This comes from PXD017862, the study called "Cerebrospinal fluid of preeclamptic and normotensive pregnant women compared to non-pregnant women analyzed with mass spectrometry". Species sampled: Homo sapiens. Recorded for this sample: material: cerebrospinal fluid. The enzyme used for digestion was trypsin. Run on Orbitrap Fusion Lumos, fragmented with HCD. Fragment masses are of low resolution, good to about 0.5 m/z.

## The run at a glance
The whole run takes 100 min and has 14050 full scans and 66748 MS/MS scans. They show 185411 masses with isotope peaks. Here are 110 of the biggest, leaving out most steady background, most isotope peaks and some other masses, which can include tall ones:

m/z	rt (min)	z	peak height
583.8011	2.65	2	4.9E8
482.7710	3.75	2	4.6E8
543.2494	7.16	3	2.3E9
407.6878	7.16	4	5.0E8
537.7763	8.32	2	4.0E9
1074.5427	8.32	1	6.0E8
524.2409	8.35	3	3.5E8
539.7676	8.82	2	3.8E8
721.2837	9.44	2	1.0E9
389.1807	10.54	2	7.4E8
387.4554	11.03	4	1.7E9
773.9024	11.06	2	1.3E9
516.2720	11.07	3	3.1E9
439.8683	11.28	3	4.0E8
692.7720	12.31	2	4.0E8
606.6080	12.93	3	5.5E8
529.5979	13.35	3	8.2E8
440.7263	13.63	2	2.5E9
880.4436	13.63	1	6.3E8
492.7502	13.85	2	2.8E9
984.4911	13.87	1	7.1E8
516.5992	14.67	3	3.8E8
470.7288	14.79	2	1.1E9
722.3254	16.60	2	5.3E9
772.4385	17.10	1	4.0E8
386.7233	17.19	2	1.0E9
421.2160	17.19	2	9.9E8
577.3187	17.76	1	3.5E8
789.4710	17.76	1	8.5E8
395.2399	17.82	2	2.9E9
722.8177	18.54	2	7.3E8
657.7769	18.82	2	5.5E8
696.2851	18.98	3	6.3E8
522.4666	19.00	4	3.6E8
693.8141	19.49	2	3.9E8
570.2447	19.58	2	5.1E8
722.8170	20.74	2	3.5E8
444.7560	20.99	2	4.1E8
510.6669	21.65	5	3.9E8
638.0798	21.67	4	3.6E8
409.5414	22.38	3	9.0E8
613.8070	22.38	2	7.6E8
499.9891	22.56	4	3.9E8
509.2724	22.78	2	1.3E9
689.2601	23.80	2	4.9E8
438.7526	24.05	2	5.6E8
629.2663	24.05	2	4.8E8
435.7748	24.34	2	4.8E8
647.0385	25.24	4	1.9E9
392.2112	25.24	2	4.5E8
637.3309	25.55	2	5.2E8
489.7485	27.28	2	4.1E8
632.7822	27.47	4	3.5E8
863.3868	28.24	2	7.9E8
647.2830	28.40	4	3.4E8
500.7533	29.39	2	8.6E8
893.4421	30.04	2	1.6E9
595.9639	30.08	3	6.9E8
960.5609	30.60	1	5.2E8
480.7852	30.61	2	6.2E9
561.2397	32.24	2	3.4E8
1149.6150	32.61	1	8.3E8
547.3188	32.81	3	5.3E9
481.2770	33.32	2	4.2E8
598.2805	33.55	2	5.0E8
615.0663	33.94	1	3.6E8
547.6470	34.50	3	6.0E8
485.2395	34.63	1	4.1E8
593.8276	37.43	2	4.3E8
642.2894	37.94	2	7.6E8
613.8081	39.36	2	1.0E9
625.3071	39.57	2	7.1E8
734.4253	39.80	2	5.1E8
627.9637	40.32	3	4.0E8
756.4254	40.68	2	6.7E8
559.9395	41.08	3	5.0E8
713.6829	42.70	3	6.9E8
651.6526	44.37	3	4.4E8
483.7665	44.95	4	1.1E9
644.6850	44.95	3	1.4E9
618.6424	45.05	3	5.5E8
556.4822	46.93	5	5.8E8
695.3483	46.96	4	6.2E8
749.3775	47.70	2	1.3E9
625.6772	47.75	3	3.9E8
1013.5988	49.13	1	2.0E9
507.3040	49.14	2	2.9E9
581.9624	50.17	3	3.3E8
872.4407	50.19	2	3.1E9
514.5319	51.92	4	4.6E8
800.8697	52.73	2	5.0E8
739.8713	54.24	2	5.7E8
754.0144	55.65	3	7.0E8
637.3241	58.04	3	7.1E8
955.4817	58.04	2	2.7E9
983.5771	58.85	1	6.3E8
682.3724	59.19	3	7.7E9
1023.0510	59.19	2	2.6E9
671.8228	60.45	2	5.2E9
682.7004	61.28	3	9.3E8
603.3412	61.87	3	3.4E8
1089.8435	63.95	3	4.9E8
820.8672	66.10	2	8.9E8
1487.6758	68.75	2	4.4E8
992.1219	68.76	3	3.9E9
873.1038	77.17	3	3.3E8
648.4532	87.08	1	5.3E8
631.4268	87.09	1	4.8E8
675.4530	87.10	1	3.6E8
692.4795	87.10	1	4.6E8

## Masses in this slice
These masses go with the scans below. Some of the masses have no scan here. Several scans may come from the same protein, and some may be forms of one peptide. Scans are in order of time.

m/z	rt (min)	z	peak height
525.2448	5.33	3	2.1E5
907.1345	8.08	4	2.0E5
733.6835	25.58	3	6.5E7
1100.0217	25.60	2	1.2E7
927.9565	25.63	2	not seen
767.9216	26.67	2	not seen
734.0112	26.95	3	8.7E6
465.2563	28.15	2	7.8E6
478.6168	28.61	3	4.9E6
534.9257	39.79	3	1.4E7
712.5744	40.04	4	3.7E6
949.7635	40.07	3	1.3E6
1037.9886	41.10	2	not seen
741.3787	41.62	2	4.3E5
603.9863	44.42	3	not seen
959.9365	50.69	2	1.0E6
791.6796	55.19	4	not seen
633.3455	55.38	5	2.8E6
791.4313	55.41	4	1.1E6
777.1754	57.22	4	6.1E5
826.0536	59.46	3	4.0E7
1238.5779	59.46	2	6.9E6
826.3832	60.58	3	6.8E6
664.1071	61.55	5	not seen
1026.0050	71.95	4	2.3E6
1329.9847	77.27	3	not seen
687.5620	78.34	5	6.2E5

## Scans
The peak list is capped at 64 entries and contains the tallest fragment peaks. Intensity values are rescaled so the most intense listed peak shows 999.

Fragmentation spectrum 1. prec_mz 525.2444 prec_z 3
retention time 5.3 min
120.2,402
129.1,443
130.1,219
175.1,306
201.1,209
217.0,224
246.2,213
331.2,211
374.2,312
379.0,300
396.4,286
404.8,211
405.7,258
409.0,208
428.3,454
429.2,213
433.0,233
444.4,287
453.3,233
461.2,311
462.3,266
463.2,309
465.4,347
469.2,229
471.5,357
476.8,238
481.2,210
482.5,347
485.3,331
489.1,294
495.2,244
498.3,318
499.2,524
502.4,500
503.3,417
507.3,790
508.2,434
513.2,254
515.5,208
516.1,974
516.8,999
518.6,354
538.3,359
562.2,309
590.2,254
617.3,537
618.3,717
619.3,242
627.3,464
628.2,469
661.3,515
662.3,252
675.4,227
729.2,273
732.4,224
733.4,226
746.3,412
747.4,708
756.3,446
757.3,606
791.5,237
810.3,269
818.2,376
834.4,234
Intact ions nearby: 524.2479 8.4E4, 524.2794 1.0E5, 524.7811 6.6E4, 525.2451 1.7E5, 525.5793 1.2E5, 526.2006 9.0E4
Annotation: 175.1 = y1, 246.2 = y2, 374.2 = y3, 618.3 = y5, 747.4 = y6, 818.2 = y7, 538.3 = y9²⁺, 428.3 = b4, 499.2 = b5, 627.3 = b6, 756.3 = b7, 379.0 = b7²⁺, 481.2 = b5-H2O, 619.3 = y5 iso1
Top hit: ARAEAQEAEDQ(deam)QAR
Probability correct: 0.55
Other possibilities: ARAEAQEAEDQQ(deam)AR, 0.25; ARAEAQ(deam)EAEDQQAR, 0.10
The peaks do not settle the modification site.
Source protein: ProSAAS (PCSK1N, Q9UHG2)

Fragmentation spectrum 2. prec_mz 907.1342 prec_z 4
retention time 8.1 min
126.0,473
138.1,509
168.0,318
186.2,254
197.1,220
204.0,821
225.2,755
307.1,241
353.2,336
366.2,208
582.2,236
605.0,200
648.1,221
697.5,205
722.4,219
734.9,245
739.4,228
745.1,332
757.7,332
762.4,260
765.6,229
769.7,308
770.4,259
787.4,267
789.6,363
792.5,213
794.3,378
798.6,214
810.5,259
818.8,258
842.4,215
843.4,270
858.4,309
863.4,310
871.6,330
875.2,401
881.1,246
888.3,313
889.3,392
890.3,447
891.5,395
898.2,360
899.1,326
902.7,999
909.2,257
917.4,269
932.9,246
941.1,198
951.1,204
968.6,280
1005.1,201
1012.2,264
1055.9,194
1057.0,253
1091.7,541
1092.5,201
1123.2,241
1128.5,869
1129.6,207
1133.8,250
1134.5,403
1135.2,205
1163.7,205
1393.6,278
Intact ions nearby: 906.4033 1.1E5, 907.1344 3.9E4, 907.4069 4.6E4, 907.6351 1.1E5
Annotation: 789.6 = y7, 890.3 = y8, 1393.6 = y14, 697.5 = y14²⁺, 968.6 = y19²⁺, 1012.2 = y20²⁺, 1055.9 = y21²⁺, 917.4 = y28³⁺, 1091.7 = y33³⁺, 1134.5 = y34³⁺, 225.2 = b2, 353.2 = b3, 875.2 = b8, 745.1 = b22³⁺, 197.1 = a2, 858.4 = y17²⁺ or b8-NH3, 902.7 = p-H2O⁴⁺
Top hit: SHQSSYGQHGSGSSQSSGYGQHGSSSGQTSGFGQ(deam)HR picked at isotope +1
Probability correct: 0.90
Source protein: Filaggrin-2 (FLG2, Q5D862), a common contaminant

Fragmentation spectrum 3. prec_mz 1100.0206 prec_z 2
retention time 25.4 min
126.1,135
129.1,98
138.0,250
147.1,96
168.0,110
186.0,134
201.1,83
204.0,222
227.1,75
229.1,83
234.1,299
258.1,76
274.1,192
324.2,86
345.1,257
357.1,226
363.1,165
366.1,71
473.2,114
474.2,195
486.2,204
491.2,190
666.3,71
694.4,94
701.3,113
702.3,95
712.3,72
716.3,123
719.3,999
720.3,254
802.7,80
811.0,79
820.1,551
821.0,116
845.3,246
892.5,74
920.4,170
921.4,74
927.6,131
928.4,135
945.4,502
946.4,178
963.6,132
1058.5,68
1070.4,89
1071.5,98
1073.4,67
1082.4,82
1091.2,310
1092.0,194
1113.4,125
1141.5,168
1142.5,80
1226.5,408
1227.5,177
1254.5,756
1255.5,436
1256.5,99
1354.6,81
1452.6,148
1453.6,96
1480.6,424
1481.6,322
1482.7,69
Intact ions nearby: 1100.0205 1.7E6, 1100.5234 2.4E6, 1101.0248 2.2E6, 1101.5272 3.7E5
Annotation: 147.1 = y1, 234.1 = y2, 363.1 = y3, 491.2 = y4, 719.3 = y6, 945.4 = y8, 1058.5 = y9, 1354.6 = y12, 820.1 = y15²⁺, 963.6 = y18²⁺, 274.1 = b3, 345.1 = b4, 845.3 = b9, 1070.4 = b11, 1141.5 = b12, 1254.5 = b13, 1480.6 = b15, 129.1 = y1-H2O, 473.2 = y4-H2O, 474.2 = y4-NH3, 701.3 = y6-H2O, 811.0 = y15-H2O²⁺, 1226.5 = a13, 928.4 = y8-NH3 or y17²⁺, 1091.2 = p-H2O²⁺, 720.3 = y6 iso1, 946.4 = y8 iso1, 1142.5 = b12 iso1, 1255.5 = b13 iso1, 1481.6 = b15 iso1
Top hit: SGEATDGARPQALPEPMQESK
Probability correct: 0.99
Source protein: Chromogranin-A (CHGA, P10645)

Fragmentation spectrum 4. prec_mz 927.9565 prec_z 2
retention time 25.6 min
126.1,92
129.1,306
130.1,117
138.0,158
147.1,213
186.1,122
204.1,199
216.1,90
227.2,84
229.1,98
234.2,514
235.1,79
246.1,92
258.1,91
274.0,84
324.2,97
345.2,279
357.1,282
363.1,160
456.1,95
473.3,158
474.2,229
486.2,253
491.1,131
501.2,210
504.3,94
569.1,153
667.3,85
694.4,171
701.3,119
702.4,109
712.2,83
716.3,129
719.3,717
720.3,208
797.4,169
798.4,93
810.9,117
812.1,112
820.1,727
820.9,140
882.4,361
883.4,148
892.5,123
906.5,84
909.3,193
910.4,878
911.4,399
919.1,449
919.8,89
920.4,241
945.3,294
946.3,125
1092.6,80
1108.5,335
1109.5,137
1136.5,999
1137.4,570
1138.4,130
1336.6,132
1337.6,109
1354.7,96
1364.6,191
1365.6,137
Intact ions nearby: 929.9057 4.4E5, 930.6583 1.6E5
Against scan 3, this peptide measures about 344.13 Da lighter. Shared peaks include scan 3's y1, y2, y3, y4, y6, y8, y12 and y15²⁺. Moved by the same mass: scan 3's b9 to 501.2 (b5 here), b12 to 797.4 (b8 here), b13 to 910.4 (b9 here), b15 to 1136.5 (b11 here).
Annotation: 147.1 = y1, 234.2 = y2, 363.1 = y3, 491.1 = y4, 719.3 = y6, 945.3 = y8, 1354.7 = y12, 820.1 = y15²⁺, 274.0 = b3, 501.2 = b5, 797.4 = b8, 910.4 = b9, 504.3 = b10²⁺, 1136.5 = b11, 1364.6 = b13, 129.1 = y1-H2O, 216.1 = y2-H2O, 474.2 = y4-NH3, 701.3 = y6-H2O, 1336.6 = y12-H2O, 892.5 = b9-H2O, 246.1 = a3, 345.2 = b4 or y3-H2O, 919.1 = p-H2O²⁺, 720.3 = y6 iso1, 798.4 = b8 iso1, 911.4 = b9 iso1, 946.3 = y8 iso1, 1137.4 = b11 iso1, 1365.6 = b13 iso1
Top hit: TDGARPQALPEPMQESK
Probability correct: 0.99
Source protein: Chromogranin-A (CHGA, P10645)

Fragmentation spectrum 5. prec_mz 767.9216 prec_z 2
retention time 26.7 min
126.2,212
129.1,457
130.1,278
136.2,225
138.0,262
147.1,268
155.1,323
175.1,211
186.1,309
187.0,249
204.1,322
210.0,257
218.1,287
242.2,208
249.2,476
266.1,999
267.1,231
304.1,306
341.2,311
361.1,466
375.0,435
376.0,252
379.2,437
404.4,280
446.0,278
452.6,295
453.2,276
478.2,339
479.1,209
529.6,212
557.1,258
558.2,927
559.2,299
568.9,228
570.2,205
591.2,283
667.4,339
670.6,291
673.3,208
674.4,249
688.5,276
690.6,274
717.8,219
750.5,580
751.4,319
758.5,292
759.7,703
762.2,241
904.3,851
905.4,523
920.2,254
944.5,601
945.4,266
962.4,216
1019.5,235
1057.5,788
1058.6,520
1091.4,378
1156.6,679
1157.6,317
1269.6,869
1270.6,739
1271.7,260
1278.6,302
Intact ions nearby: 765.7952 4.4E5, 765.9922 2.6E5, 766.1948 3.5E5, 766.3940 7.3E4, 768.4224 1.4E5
Annotation: 175.1 = y1, 558.2 = y6, 673.3 = y7, 944.5 = y10, 1057.5 = y11, 1156.6 = y12, 1269.6 = y13, 266.1 = b2, 379.2 = b3, 478.2 = b4, 591.2 = b5, 1091.4 = b11, 361.1 = b3-H2O, 674.4 = b6-H2O, 559.2 = y6 iso1, 945.4 = y10 iso1, 1058.6 = y11 iso1, 1157.6 = y12 iso1, 1270.6 = y13 iso1
Top hit: HQLVLTAVDGGTPAR
Probability correct: 0.99
Source protein: Protocadherin gamma-C5 (PCDHGC5, Q9Y5F6)

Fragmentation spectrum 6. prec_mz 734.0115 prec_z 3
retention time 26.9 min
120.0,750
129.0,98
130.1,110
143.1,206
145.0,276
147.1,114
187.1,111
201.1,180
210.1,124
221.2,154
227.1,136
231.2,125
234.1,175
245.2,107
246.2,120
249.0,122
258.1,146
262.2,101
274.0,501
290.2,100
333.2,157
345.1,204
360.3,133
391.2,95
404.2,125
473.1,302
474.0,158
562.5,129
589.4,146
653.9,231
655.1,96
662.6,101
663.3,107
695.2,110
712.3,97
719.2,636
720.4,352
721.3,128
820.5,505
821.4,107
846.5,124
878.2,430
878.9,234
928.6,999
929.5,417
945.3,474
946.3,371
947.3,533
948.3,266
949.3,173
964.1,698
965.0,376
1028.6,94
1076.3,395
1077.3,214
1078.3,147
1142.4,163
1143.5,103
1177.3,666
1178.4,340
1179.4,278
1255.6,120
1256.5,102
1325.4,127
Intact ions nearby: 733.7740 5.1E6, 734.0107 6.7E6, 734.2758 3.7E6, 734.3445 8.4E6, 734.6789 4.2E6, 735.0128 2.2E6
Relative to scan 3, this peptide measures about 0.99 Da heavier. Shared peaks include that scan's b3, b4, y1, y2, y6, y8, y15²⁺ and y18²⁺.
Annotation: 147.1 = y1, 234.1 = y2, 719.2 = y6, 360.3 = y6²⁺, 945.3 = y8, 820.5 = y15²⁺, 878.2 = y16²⁺, 928.6 = y17²⁺, 964.1 = y18²⁺, 1028.6 = y19²⁺, 145.0 = b2, 274.0 = b3, 345.1 = b4, 1142.4 = b12, 1255.6 = b13, 129.0 = y1-H2O, 846.5 = b17-H2O²⁺, 246.2 = y4²⁺ or a3, 473.1 = y8²⁺ or y4-H2O, 720.4 = y6 iso1, 1143.5 = b12 iso1, 1256.5 = b13 iso1
Top hit: SGEATDGARPQ(deam)ALPEPMQESK
Probability correct: 0.75
Source protein: Chromogranin-A (CHGA, P10645), if the peptide is right

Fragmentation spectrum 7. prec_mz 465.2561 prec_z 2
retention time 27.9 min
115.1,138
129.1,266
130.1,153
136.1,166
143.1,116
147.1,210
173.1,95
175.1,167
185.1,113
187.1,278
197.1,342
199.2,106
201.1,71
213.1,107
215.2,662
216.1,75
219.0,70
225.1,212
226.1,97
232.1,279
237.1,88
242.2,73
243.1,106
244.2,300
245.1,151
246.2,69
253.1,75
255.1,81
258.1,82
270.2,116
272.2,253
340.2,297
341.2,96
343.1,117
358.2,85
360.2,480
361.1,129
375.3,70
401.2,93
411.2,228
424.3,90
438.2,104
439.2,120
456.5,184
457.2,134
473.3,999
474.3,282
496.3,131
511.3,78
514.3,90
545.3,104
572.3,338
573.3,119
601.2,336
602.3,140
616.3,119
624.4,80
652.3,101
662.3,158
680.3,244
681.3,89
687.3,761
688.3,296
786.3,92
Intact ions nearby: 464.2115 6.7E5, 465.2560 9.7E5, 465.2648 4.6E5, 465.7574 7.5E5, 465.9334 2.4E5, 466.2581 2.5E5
Annotation: 175.1 = y1, 232.1 = y2, 360.2 = y3, 473.3 = y4, 237.1 = y4²⁺, 572.3 = y5, 687.3 = y6, 243.1 = b2, 358.2 = b3, 457.2 = b4, 343.1 = y3-NH3, 225.1 = b2-H2O, 340.2 = b3-H2O, 439.2 = b4-H2O, 680.3 = b6-H2O, 215.2 = a2, 456.5 = p-H2O²⁺, 361.1 = y3 iso1, 474.3 = y4 iso1, 573.3 = y5 iso1, 681.3 = b6-H2O iso1, 688.3 = y6 iso1
Top hit: ELDVLQGR
Probability correct: 0.99
Source protein: Neuronal pentraxin receptor (NPTXR, O95502)

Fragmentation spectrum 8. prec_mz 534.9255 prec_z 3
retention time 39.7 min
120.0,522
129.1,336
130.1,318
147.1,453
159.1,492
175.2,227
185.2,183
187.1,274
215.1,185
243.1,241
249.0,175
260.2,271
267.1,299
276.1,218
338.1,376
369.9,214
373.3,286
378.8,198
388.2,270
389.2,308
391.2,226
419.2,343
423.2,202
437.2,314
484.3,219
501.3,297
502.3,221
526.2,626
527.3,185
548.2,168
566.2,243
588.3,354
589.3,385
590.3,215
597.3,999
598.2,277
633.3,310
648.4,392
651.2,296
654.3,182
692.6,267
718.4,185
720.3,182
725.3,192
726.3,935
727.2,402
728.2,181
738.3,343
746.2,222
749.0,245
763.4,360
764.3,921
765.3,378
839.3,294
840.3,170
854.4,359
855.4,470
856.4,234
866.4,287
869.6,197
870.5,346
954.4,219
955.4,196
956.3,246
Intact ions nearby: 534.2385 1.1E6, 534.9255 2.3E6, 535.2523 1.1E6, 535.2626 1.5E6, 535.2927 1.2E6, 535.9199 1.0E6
Annotation: 147.1 = y1, 260.2 = y2, 159.1 = y3²⁺, 738.3 = y13²⁺, 276.1 = b2, 526.2 = b4, 854.4 = b7, 129.1 = y1-H2O, 243.1 = y2-NH3, 120.0 = imm. F, 527.3 = b4 iso1
Top hit: QFSYIQSGC(cam)QSGIK
Probability correct: 0.70
Source protein: Filaggrin-2 (FLG2, Q5D862), a common contaminant, if the peptide is right

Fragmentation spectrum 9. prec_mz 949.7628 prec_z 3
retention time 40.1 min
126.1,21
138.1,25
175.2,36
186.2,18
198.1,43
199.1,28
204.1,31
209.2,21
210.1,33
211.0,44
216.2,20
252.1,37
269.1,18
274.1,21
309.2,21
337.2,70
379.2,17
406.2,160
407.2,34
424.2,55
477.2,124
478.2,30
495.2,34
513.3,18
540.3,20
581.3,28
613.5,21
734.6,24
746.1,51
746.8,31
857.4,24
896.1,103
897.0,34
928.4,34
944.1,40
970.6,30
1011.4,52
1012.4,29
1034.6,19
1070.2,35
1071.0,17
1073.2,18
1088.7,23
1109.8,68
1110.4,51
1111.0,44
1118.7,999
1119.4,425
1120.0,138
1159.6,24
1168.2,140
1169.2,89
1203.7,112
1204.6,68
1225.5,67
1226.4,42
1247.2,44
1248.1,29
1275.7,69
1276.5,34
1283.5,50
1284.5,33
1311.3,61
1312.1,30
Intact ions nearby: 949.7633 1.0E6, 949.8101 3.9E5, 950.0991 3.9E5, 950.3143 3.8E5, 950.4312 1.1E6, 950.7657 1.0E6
Annotation: 175.2 = y1, 581.3 = y4, 857.4 = y6, 928.4 = y7, 1225.5 = y9, 970.6 = y15²⁺, 1118.7 = y18²⁺, 1168.2 = y19²⁺, 1203.7 = y20²⁺, 1247.2 = y21²⁺, 1275.7 = y22²⁺, 1311.3 = y23²⁺, 513.3 = b6, 209.2 = b2-H2O, 337.2 = b4-H2O, 424.2 = b5-H2O, 495.2 = b6-H2O, 1226.4 = y9 iso1
Top hit: EPAGSAVPAQSRPC(cam)VDC(cam)HAFEFMQR
Probability correct: 0.99
Source protein: NELL2-interacting cell ontogeny regulator 1 (NICOL1, Q5BLP8)

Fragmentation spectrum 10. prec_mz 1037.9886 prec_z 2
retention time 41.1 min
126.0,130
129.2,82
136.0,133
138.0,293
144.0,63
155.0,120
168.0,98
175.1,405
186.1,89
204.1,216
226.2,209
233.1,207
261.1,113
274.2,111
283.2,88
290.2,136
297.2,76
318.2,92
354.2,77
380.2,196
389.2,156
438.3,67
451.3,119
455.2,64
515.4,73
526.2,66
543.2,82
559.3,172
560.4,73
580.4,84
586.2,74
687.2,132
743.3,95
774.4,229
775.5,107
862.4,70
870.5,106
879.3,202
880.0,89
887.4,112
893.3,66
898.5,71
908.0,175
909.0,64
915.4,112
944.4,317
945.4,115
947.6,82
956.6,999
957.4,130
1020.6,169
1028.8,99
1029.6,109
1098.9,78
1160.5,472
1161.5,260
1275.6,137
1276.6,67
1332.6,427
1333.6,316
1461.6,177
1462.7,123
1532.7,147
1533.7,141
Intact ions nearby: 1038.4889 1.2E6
Annotation: 175.1 = y1, 389.2 = y3, 559.3 = y5, 687.2 = y6, 774.4 = y7, 887.4 = y8, 944.4 = y9, 1160.5 = y11, 1275.6 = y12, 1332.6 = y13, 1461.6 = y14, 1532.7 = y15, 908.0 = y18²⁺, 956.6 = y19²⁺, 261.1 = b2, 318.2 = b3, 543.2 = b5, 743.3 = b7, 915.4 = b9, 526.2 = b5-NH3, 898.5 = b9-NH3, 233.1 = a2, 515.4 = a5, 586.2 = a6, 290.2 = y2 or a3, 870.5 = y17-H2O²⁺ or y8-NH3, 1028.8 = p-H2O²⁺, 560.4 = y5 iso1, 775.5 = y7 iso1, 945.4 = y9 iso1, 1161.5 = y11 iso1, 1276.6 = y12 iso1, 1333.6 = y13 iso1, 1462.7 = y14 iso1, 1533.7 = y15 iso1
Top hit: YPGPQAEGDSEGLSQGLVDR
Probability correct: 0.99
Source protein: Chromogranin-A (CHGA, P10645)

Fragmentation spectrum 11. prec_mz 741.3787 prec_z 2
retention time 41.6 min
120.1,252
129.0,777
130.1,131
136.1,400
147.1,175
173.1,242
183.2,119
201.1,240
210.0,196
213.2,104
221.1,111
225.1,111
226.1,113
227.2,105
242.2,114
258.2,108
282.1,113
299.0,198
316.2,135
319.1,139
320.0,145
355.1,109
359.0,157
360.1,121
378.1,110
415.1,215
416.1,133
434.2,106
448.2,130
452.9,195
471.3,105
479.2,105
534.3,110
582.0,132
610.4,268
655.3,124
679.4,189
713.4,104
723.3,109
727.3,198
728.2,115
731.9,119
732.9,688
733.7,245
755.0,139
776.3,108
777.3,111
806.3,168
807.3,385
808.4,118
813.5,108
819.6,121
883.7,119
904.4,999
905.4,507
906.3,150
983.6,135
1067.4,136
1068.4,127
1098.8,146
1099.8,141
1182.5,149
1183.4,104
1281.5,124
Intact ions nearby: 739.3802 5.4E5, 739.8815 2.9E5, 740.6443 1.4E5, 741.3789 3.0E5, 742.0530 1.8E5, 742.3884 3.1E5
Annotation: 147.1 = y1, 434.2 = y4, 807.3 = y7, 904.4 = y8, 452.9 = y8²⁺, 1067.4 = y9, 534.3 = y9²⁺, 1182.5 = y10, 1281.5 = y11, 201.1 = b2, 415.1 = b4, 129.0 = y1-H2O, 282.1 = b3-H2O, 173.1 = a2, 136.1 = imm. Y, 808.4 = y7 iso1, 905.4 = y8 iso1, 1183.4 = y10 iso1
Top hit: VTVN(deam)YPPYISEAK
Probability correct: 0.99
Source protein: Neurotrimin (NTM, Q9P121)

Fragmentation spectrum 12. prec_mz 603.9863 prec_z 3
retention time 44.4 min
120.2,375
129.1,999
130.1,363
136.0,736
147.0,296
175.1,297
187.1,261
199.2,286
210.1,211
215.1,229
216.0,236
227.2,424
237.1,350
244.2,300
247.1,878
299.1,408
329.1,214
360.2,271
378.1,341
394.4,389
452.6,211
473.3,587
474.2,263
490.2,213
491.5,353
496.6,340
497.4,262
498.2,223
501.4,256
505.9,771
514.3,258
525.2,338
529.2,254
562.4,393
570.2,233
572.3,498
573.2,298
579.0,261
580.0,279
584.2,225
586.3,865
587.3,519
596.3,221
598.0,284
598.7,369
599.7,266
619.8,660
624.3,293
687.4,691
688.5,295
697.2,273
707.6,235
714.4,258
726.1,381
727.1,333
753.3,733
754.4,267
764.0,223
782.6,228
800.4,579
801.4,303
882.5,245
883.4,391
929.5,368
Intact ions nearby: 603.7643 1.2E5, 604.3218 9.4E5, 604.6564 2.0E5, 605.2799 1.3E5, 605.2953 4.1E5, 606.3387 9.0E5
Against scan 7, the neutral mass is about 880.44 Da heavier. The peaks in common include that scan's y1, y3, y4, y4²⁺, y5 and y6.
Annotation: 175.1 = y1, 360.2 = y3, 473.3 = y4, 237.1 = y4²⁺, 572.3 = y5, 687.4 = y6, 800.4 = y7, 929.5 = y8, 529.2 = y9²⁺, 525.2 = b4, 624.3 = b5, 753.3 = b6, 505.9 = b8²⁺, 562.4 = b9²⁺, 619.8 = b10²⁺, 726.1 = b12²⁺, 378.1 = b3-H2O, 596.3 = a5, 598.0 = p-H2O³⁺, 688.5 = y6 iso1, 754.4 = b6 iso1, 801.4 = y7 iso1
Top hit: (pyro)-QRQEVEKELDVLQGR
Probability correct: 0.99
Source protein: Neuronal pentraxin receptor (NPTXR, O95502)

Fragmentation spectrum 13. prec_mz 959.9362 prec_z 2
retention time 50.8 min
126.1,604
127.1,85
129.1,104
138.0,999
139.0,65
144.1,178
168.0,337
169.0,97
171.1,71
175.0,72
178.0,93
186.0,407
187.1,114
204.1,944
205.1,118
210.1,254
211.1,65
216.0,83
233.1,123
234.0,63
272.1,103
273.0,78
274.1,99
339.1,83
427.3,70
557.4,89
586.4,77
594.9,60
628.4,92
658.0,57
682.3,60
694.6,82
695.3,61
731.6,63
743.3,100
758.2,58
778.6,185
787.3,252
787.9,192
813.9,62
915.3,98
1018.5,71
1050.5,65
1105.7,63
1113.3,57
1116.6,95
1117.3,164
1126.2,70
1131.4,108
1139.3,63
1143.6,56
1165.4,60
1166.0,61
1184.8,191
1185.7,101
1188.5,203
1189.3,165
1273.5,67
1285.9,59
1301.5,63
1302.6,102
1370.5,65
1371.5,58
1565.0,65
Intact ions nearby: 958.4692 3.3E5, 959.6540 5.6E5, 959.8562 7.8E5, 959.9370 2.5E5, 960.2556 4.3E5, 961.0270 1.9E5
Annotation: 743.3 = b7, 915.3 = b9, 1131.4 = b11, 1188.5 = b12, 1301.5 = b13, 1113.3 = b11-H2O, 1370.5 = b14-H2O, 586.4 = a6, 1273.5 = a13, 233.1 = y2 or a2, 1189.3 = b12 iso1
Top hit: YPGPQAEGDSEGLSQGLVD
Probability correct: 0.85
Source protein: Chromogranin-A (CHGA, P10645)

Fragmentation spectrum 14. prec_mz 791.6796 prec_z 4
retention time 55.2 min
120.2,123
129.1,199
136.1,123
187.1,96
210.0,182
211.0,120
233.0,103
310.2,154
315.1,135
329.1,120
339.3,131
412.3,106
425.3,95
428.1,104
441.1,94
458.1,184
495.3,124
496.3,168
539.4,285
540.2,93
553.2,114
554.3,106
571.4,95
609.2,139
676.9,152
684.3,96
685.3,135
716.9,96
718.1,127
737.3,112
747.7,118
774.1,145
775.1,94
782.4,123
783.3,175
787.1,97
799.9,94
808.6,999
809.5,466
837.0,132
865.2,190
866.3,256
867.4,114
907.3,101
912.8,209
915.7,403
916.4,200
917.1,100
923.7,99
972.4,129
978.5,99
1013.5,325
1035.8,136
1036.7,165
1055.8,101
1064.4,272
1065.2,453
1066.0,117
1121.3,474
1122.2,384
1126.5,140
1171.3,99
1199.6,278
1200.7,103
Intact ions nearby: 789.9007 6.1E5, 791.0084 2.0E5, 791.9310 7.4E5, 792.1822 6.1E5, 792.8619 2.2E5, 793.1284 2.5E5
Annotation: 553.2 = y5, 808.6 = y13²⁺, 915.7 = y15²⁺, 972.4 = y16²⁺, 1121.3 = y20²⁺, 1199.6 = y22²⁺, 912.8 = y25³⁺, 428.1 = b5, 718.1 = b16²⁺, 339.3 = b4-H2O, 787.1 = p-H2O⁴⁺, 136.1 = imm. Y
Top hit: IAGDAPLQGVLGGALTIPC(cam)HVHYLRPPPSR picked at isotope +1
Probability correct: 0.70
Source protein: Brevican core protein (BCAN, Q96GW7), if the peptide is right

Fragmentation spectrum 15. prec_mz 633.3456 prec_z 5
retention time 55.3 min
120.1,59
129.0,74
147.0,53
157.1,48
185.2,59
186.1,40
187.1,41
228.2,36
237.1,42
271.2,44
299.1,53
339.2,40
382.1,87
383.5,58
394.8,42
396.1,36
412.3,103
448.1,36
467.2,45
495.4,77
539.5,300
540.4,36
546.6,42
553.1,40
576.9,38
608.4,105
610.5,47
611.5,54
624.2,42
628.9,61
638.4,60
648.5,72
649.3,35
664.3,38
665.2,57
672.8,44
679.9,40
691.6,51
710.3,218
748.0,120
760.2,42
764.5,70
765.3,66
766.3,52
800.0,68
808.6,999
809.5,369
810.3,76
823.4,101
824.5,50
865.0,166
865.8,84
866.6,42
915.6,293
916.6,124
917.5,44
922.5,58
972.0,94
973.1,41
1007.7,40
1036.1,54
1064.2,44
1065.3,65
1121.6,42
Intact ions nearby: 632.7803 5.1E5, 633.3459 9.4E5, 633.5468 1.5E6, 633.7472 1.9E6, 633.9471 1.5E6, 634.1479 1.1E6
Annotation: 808.6 = y13²⁺, 915.6 = y15²⁺, 1036.1 = y18²⁺, 710.3 = y19³⁺, 748.0 = y20³⁺, 185.2 = b2, 638.4 = b7, 823.4 = b9, 922.5 = b10, 339.2 = b4-H2O, 865.0 = y14²⁺ or b25-H2O³⁺, 824.5 = b9 iso1
Top hit: IAGDAPLQGVLGGALTIPC(cam)HVHYLRPPPSR
Probability correct: 0.99
Source protein: Brevican core protein (BCAN, Q96GW7)

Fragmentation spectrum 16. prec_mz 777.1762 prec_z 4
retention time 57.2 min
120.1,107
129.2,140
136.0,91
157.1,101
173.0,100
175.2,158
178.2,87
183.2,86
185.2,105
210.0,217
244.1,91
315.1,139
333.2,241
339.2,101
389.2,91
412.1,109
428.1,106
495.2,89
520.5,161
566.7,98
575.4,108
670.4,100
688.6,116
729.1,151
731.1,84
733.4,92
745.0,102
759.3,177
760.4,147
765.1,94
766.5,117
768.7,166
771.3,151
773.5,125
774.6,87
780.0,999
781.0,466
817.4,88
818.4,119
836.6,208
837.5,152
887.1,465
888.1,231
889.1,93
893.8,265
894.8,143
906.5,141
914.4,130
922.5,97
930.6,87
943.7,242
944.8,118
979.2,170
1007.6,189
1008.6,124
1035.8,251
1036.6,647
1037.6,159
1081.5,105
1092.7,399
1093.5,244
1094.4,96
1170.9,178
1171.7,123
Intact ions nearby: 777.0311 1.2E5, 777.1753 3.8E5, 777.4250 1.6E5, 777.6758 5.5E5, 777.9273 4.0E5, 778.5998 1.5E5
Compared with scan 15, the neutral mass is about 57.02 Da lighter. The peaks in common include that scan's b2 and b10. Shifted by that mass, divided by the ion's charge: that scan's b9 to 766.5 (b8 here), y13²⁺ to 780.0, y15²⁺ to 887.1, y20³⁺ to 729.1.
Annotation: 175.2 = y1, 780.0 = y13²⁺, 836.6 = y14²⁺, 887.1 = y15²⁺, 979.2 = y17²⁺, 729.1 = y20³⁺, 1170.9 = y22²⁺, 893.8 = y25³⁺, 185.2 = b2, 766.5 = b8, 922.5 = b10, 1035.8 = b11, 244.1 = y2-H2O, 339.2 = b4-H2O, 1007.6 = y18²⁺ or a11, 1092.7 = b12 or y20²⁺, 136.0 = imm. Y
Top hit: IAGDAPLQGVLGGALTIPCHVHYLRPPPSR
Probability correct: 0.90
Source protein: Brevican core protein (BCAN, Q96GW7)

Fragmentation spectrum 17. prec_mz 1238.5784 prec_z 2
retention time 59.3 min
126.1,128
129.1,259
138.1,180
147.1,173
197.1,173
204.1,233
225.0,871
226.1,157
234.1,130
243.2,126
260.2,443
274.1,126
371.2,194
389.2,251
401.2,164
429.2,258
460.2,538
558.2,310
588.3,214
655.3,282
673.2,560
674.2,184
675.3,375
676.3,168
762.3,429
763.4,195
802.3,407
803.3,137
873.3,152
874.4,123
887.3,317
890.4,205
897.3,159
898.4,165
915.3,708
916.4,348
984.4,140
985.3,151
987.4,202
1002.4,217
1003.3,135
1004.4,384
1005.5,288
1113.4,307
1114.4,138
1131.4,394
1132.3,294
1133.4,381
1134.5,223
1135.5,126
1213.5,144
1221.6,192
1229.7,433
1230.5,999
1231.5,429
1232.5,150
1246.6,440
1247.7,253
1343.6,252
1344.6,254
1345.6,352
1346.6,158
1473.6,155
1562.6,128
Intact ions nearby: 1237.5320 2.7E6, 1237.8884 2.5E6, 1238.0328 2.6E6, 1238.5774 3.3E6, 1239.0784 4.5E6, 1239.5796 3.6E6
Annotation: 147.1 = y1, 260.2 = y2, 389.2 = y3, 460.2 = y4, 588.3 = y5, 675.3 = y6, 762.3 = y7, 890.4 = y8, 1004.4 = y9, 1133.4 = y10, 1246.6 = y11, 1345.6 = y12, 225.0 = b2, 429.2 = b4, 558.2 = b5, 673.2 = b6, 802.3 = b7, 915.3 = b8, 1002.4 = b9, 1131.4 = b10, 1230.5 = b11, 1343.6 = b12, 129.1 = y1-H2O, 243.2 = y2-NH3, 371.2 = y3-H2O, 873.3 = y8-NH3, 987.4 = y9-NH3, 655.3 = b6-H2O, 897.3 = b8-H2O, 984.4 = b9-H2O, 985.3 = b9-NH3, 1113.4 = b10-H2O, 197.1 = a2, 401.2 = a4, 887.3 = a8, 1229.7 = p-H2O²⁺, 674.2 = b6 iso1, 676.3 = y6 iso1, 763.4 = y7 iso1, 803.3 = b7 iso1, 916.4 = b8 iso1, 1003.3 = b9 iso1, 1005.5 = y9 iso1, 1114.4 = b10-H2O iso1, 1132.3 = b10 iso1, 1134.5 = y10 iso1, 1231.5 = b11 iso1, 1247.7 = y11 iso1, 1344.6 = b12 iso1, 1346.6 = y12 iso1
Top hit: HSGFEDELSEVLENQSSQAELK
Probability correct: 0.99
Source protein: Chromogranin-A (CHGA, P10645)

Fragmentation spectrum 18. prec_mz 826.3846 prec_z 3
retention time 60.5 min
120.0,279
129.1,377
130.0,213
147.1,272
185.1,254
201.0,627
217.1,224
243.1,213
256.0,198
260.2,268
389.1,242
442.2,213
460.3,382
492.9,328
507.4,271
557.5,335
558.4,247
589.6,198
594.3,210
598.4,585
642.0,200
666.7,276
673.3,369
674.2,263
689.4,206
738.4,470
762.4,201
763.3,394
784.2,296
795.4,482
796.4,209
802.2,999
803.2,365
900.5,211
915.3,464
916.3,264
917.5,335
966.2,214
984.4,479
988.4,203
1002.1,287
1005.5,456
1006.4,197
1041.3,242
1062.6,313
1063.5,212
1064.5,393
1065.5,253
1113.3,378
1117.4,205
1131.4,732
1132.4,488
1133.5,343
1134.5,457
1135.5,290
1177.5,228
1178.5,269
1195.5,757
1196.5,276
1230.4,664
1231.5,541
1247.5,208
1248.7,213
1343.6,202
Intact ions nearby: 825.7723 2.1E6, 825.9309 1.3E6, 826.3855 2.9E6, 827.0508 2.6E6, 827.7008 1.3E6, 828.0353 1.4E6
Against scan 17, the neutral mass is about 0.99 Da heavier. Shared peaks include that scan's b8, b10, b11, b12, y1, y2, y3 and y4.
Annotation: 147.1 = y1, 260.2 = y2, 389.1 = y3, 460.3 = y4, 763.3 = y7, 1005.5 = y9, 1134.5 = y10, 1247.5 = y11, 738.4 = y13²⁺, 802.2 = b7, 915.3 = b8, 1131.4 = b10, 1230.4 = b11, 1343.6 = b12, 129.1 = y1-H2O, 243.1 = y2-NH3, 442.2 = y4-H2O, 988.4 = y9-NH3, 1117.4 = y10-NH3, 784.2 = b7-H2O, 984.4 = b9-H2O, 120.0 = imm. F, 803.2 = b7 iso1, 916.3 = b8 iso1, 1006.4 = y9 iso1, 1132.4 = b10 iso1, 1135.5 = y10 iso1, 1231.5 = b11 iso1
Top hit: HSGFEDELSEVLENQSSQ(deam)AELK
Probability correct: 0.80
Other possibilities: HSGFEDELSEVLENQ(deam)SSQAELK, 0.15
The peaks do not settle the modification site.
Source protein: Chromogranin-A (CHGA, P10645)

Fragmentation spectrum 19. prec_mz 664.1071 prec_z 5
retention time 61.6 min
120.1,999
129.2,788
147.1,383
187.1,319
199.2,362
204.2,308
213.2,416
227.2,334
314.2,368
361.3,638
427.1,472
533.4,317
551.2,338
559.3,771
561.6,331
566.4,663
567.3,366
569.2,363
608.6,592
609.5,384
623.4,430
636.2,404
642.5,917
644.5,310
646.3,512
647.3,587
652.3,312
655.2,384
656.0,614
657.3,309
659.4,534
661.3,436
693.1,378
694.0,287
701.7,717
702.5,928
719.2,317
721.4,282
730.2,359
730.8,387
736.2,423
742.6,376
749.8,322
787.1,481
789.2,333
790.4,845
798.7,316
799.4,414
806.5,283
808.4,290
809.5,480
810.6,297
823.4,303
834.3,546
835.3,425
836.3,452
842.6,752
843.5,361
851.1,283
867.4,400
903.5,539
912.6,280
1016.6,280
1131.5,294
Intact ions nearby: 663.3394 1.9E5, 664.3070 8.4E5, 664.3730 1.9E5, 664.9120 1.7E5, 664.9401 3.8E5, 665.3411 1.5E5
Annotation: 147.1 = y1, 204.2 = y2, 652.3 = y5, 789.2 = y6, 1131.5 = y9, 851.1 = y14²⁺, 721.4 = b6, 361.3 = b6²⁺, 834.3 = b7, 559.3 = b10²⁺, 644.5 = b12²⁺, 806.5 = a7, 1016.6 = y27-H2O³⁺ or y27-NH3³⁺, 120.1 = imm. F
Top hit: DHNCHNLPEGVADLTQIDVNVQDHFWDGK
Probability correct: 0.99
Source protein: Scrapie-responsive protein 1 (SCRG1, O75711)

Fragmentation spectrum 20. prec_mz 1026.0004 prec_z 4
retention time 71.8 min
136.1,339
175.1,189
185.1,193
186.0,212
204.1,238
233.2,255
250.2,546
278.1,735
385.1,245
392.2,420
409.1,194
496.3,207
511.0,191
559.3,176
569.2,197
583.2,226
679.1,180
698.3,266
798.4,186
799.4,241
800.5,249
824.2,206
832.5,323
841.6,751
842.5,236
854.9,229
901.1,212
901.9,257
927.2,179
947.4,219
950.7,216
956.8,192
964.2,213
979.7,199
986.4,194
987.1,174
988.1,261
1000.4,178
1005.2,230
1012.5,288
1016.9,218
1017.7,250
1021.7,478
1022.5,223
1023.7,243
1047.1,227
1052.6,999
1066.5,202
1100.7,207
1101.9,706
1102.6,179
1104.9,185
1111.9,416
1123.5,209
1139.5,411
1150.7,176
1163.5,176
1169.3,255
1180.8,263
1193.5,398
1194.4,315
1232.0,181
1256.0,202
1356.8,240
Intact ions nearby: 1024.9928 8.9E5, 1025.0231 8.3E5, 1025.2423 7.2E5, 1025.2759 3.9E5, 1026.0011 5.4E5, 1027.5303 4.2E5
Annotation: 175.1 = y1, 385.1 = y3, 698.3 = y6, 799.4 = y7, 1023.7 = y9, 1356.8 = y12, 679.1 = y12²⁺, 841.6 = y15²⁺, 1180.8 = y21²⁺, 987.1 = y25³⁺, 1052.6 = y27³⁺, 1193.5 = y30³⁺, 278.1 = b2, 800.5 = b6, 947.4 = b7, 964.2 = b15²⁺, 250.2 = a2, 569.2 = y5 or y10²⁺, 1021.7 = p-H2O⁴⁺, 136.1 = imm. Y
Top hit: NYN(deam)MYIFPVHWQFGQLDQHPIDGYLSHTELAPLR
Probability correct: 0.15
Other possibilities: NYNMYIFPVHWQ(deam)FGQLDQHPIDGYLSHTELAPLR, 0.15; NYNMYIFPVHWQFGQLDQHPIDGYLSHTELAPLR picked at isotope +1, 0.15; NYNMYIFPVHWQFGQ(deam)LDQHPIDGYLSHTELAPLR, 0.10
Source protein: SPARC (SPARC, P09486), if the peptide is right

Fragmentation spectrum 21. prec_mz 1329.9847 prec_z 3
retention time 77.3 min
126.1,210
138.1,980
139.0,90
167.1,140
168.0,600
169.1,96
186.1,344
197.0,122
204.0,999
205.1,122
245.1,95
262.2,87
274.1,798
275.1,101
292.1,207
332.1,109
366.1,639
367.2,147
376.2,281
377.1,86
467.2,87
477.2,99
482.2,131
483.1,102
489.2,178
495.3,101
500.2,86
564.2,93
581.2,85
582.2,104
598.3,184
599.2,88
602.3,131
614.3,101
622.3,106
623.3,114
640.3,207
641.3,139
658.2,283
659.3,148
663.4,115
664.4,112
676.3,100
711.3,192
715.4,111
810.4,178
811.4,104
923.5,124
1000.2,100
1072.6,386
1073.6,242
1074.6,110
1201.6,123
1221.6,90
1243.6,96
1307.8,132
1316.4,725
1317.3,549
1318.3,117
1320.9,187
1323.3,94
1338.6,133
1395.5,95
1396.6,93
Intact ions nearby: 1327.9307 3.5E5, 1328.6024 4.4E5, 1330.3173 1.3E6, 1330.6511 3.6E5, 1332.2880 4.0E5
Annotation: 262.2 = y2, 376.2 = y3, 489.2 = y4, 602.3 = y5, 715.4 = y6, 1072.6 = y9, 1201.6 = y10, 1395.5 = y12, 1316.4 = y24²⁺, 676.3 = b8, 500.2 = b6-H2O, 658.2 = b8-H2O, 204.0 = a3, 245.1 = y2-NH3 or y4²⁺, 1338.6 = y11 or b14-H2O, 377.1 = y3 iso1, 1073.6 = y9 iso1, 1396.6 = y12 iso1
Top hit: SSGTGQGTPFSYSVPGQAN(deam)EIVLLEAGHEPMELLINDK picked at isotope +1
Probability correct: 0.70
Other possibilities: SSGTGQGTPFSYSVPGQ(deam)ANEIVLLEAGHEPMELLINDK picked at isotope +1, 0.15
Source protein: Neuronal pentraxin receptor (NPTXR, O95502)

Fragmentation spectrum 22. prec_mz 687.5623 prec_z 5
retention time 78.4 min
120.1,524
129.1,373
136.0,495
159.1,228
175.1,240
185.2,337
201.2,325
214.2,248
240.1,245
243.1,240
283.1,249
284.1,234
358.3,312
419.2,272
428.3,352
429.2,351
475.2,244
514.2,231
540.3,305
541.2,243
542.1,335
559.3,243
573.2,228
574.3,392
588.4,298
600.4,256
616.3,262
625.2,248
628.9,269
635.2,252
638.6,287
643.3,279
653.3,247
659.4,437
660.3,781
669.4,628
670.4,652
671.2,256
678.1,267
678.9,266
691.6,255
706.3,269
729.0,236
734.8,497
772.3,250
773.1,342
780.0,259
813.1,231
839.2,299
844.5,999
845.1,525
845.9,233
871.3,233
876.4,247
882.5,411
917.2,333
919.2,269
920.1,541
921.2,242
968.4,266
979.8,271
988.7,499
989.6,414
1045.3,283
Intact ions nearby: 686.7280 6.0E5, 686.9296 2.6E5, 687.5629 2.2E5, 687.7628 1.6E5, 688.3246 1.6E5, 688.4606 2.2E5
Annotation: 175.1 = y1, 428.3 = y4, 669.4 = y6, 813.1 = y14²⁺, 920.1 = y16²⁺, 988.7 = y17²⁺, 659.4 = y17³⁺, 1045.3 = y18²⁺, 734.8 = y19³⁺, 882.5 = y23³⁺, 419.2 = b4, 514.2 = b5-H2O, 643.3 = b6-H2O, 772.3 = b7-NH3, 120.1 = imm. F
Top hit: STDDLEQISELLIHTLNQNSVHFELKPGVR picked at isotope +1
Probability correct: 0.98
Source protein: VPS10 domain-containing receptor SorCS1 (SORCS1, Q8WY21)

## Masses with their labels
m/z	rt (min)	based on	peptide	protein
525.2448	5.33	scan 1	ARAEAQEAEDQ(deam)QAR (site uncertain)	PCSK1N
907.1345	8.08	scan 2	SHQSSYGQHGSGSSQSSGYGQHGSSSGQTSGFGQ(deam)HR picked at isotope +1	FLG2, a contaminant
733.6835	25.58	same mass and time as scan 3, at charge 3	SGEATDGARPQALPEPMQESK	CHGA
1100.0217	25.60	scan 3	SGEATDGARPQALPEPMQESK	CHGA
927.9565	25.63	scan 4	TDGARPQALPEPMQESK	CHGA
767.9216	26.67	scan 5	HQLVLTAVDGGTPAR	PCDHGC5
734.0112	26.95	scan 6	SGEATDGARPQ(deam)ALPEPMQESK (uncertain)	CHGA, if the peptide is right
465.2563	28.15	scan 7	ELDVLQGR	NPTXR
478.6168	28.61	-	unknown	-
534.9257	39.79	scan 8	QFSYIQSGC(cam)QSGIK (uncertain)	FLG2, a contaminant, if the peptide is right
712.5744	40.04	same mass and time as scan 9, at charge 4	EPAGSAVPAQSRPC(cam)VDC(cam)HAFEFMQR	NICOL1
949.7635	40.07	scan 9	EPAGSAVPAQSRPC(cam)VDC(cam)HAFEFMQR	NICOL1
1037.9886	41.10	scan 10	YPGPQAEGDSEGLSQGLVDR	CHGA
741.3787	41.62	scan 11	VTVN(deam)YPPYISEAK	NTM
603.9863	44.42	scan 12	(pyro)-QRQEVEKELDVLQGR	NPTXR
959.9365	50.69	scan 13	YPGPQAEGDSEGLSQGLVD	CHGA
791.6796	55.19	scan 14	IAGDAPLQGVLGGALTIPC(cam)HVHYLRPPPSR picked at isotope +1 (uncertain)	BCAN, if the peptide is right
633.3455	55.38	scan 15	IAGDAPLQGVLGGALTIPC(cam)HVHYLRPPPSR	BCAN
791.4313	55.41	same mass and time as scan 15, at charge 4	IAGDAPLQGVLGGALTIPC(cam)HVHYLRPPPSR	BCAN
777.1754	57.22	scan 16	IAGDAPLQGVLGGALTIPCHVHYLRPPPSR	BCAN
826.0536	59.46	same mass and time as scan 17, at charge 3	HSGFEDELSEVLENQSSQAELK	CHGA
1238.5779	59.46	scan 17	HSGFEDELSEVLENQSSQAELK	CHGA
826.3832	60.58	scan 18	HSGFEDELSEVLENQSSQ(deam)AELK (site uncertain)	CHGA
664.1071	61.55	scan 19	DHNCHNLPEGVADLTQIDVNVQDHFWDGK	SCRG1
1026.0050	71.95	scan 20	NYN(deam)MYIFPVHWQFGQLDQHPIDGYLSHTELAPLR (only a guess)	SPARC, if the peptide is right
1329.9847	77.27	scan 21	SSGTGQGTPFSYSVPGQAN(deam)EIVLLEAGHEPMELLINDK picked at isotope +1 (uncertain)	NPTXR
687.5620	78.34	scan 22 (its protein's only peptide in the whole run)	STDDLEQISELLIHTLNQNSVHFELKPGVR picked at isotope +1	SORCS1 (rests on one peptide)

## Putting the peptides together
- Scans 3, 4, 10, 13, 17 and 18: 5 peptides of Chromogranin-A (CHGA, P10645). These scans cover residues 97-118, 142-162 and 194-213 of its 457 residues. Scan 6 may belong here too.
- Scans 7, 12 and 21: 3 peptides of Neuronal pentraxin receptor (NPTXR, O95502). These scans cover residues 263-277 and 329-366 of its 500 residues.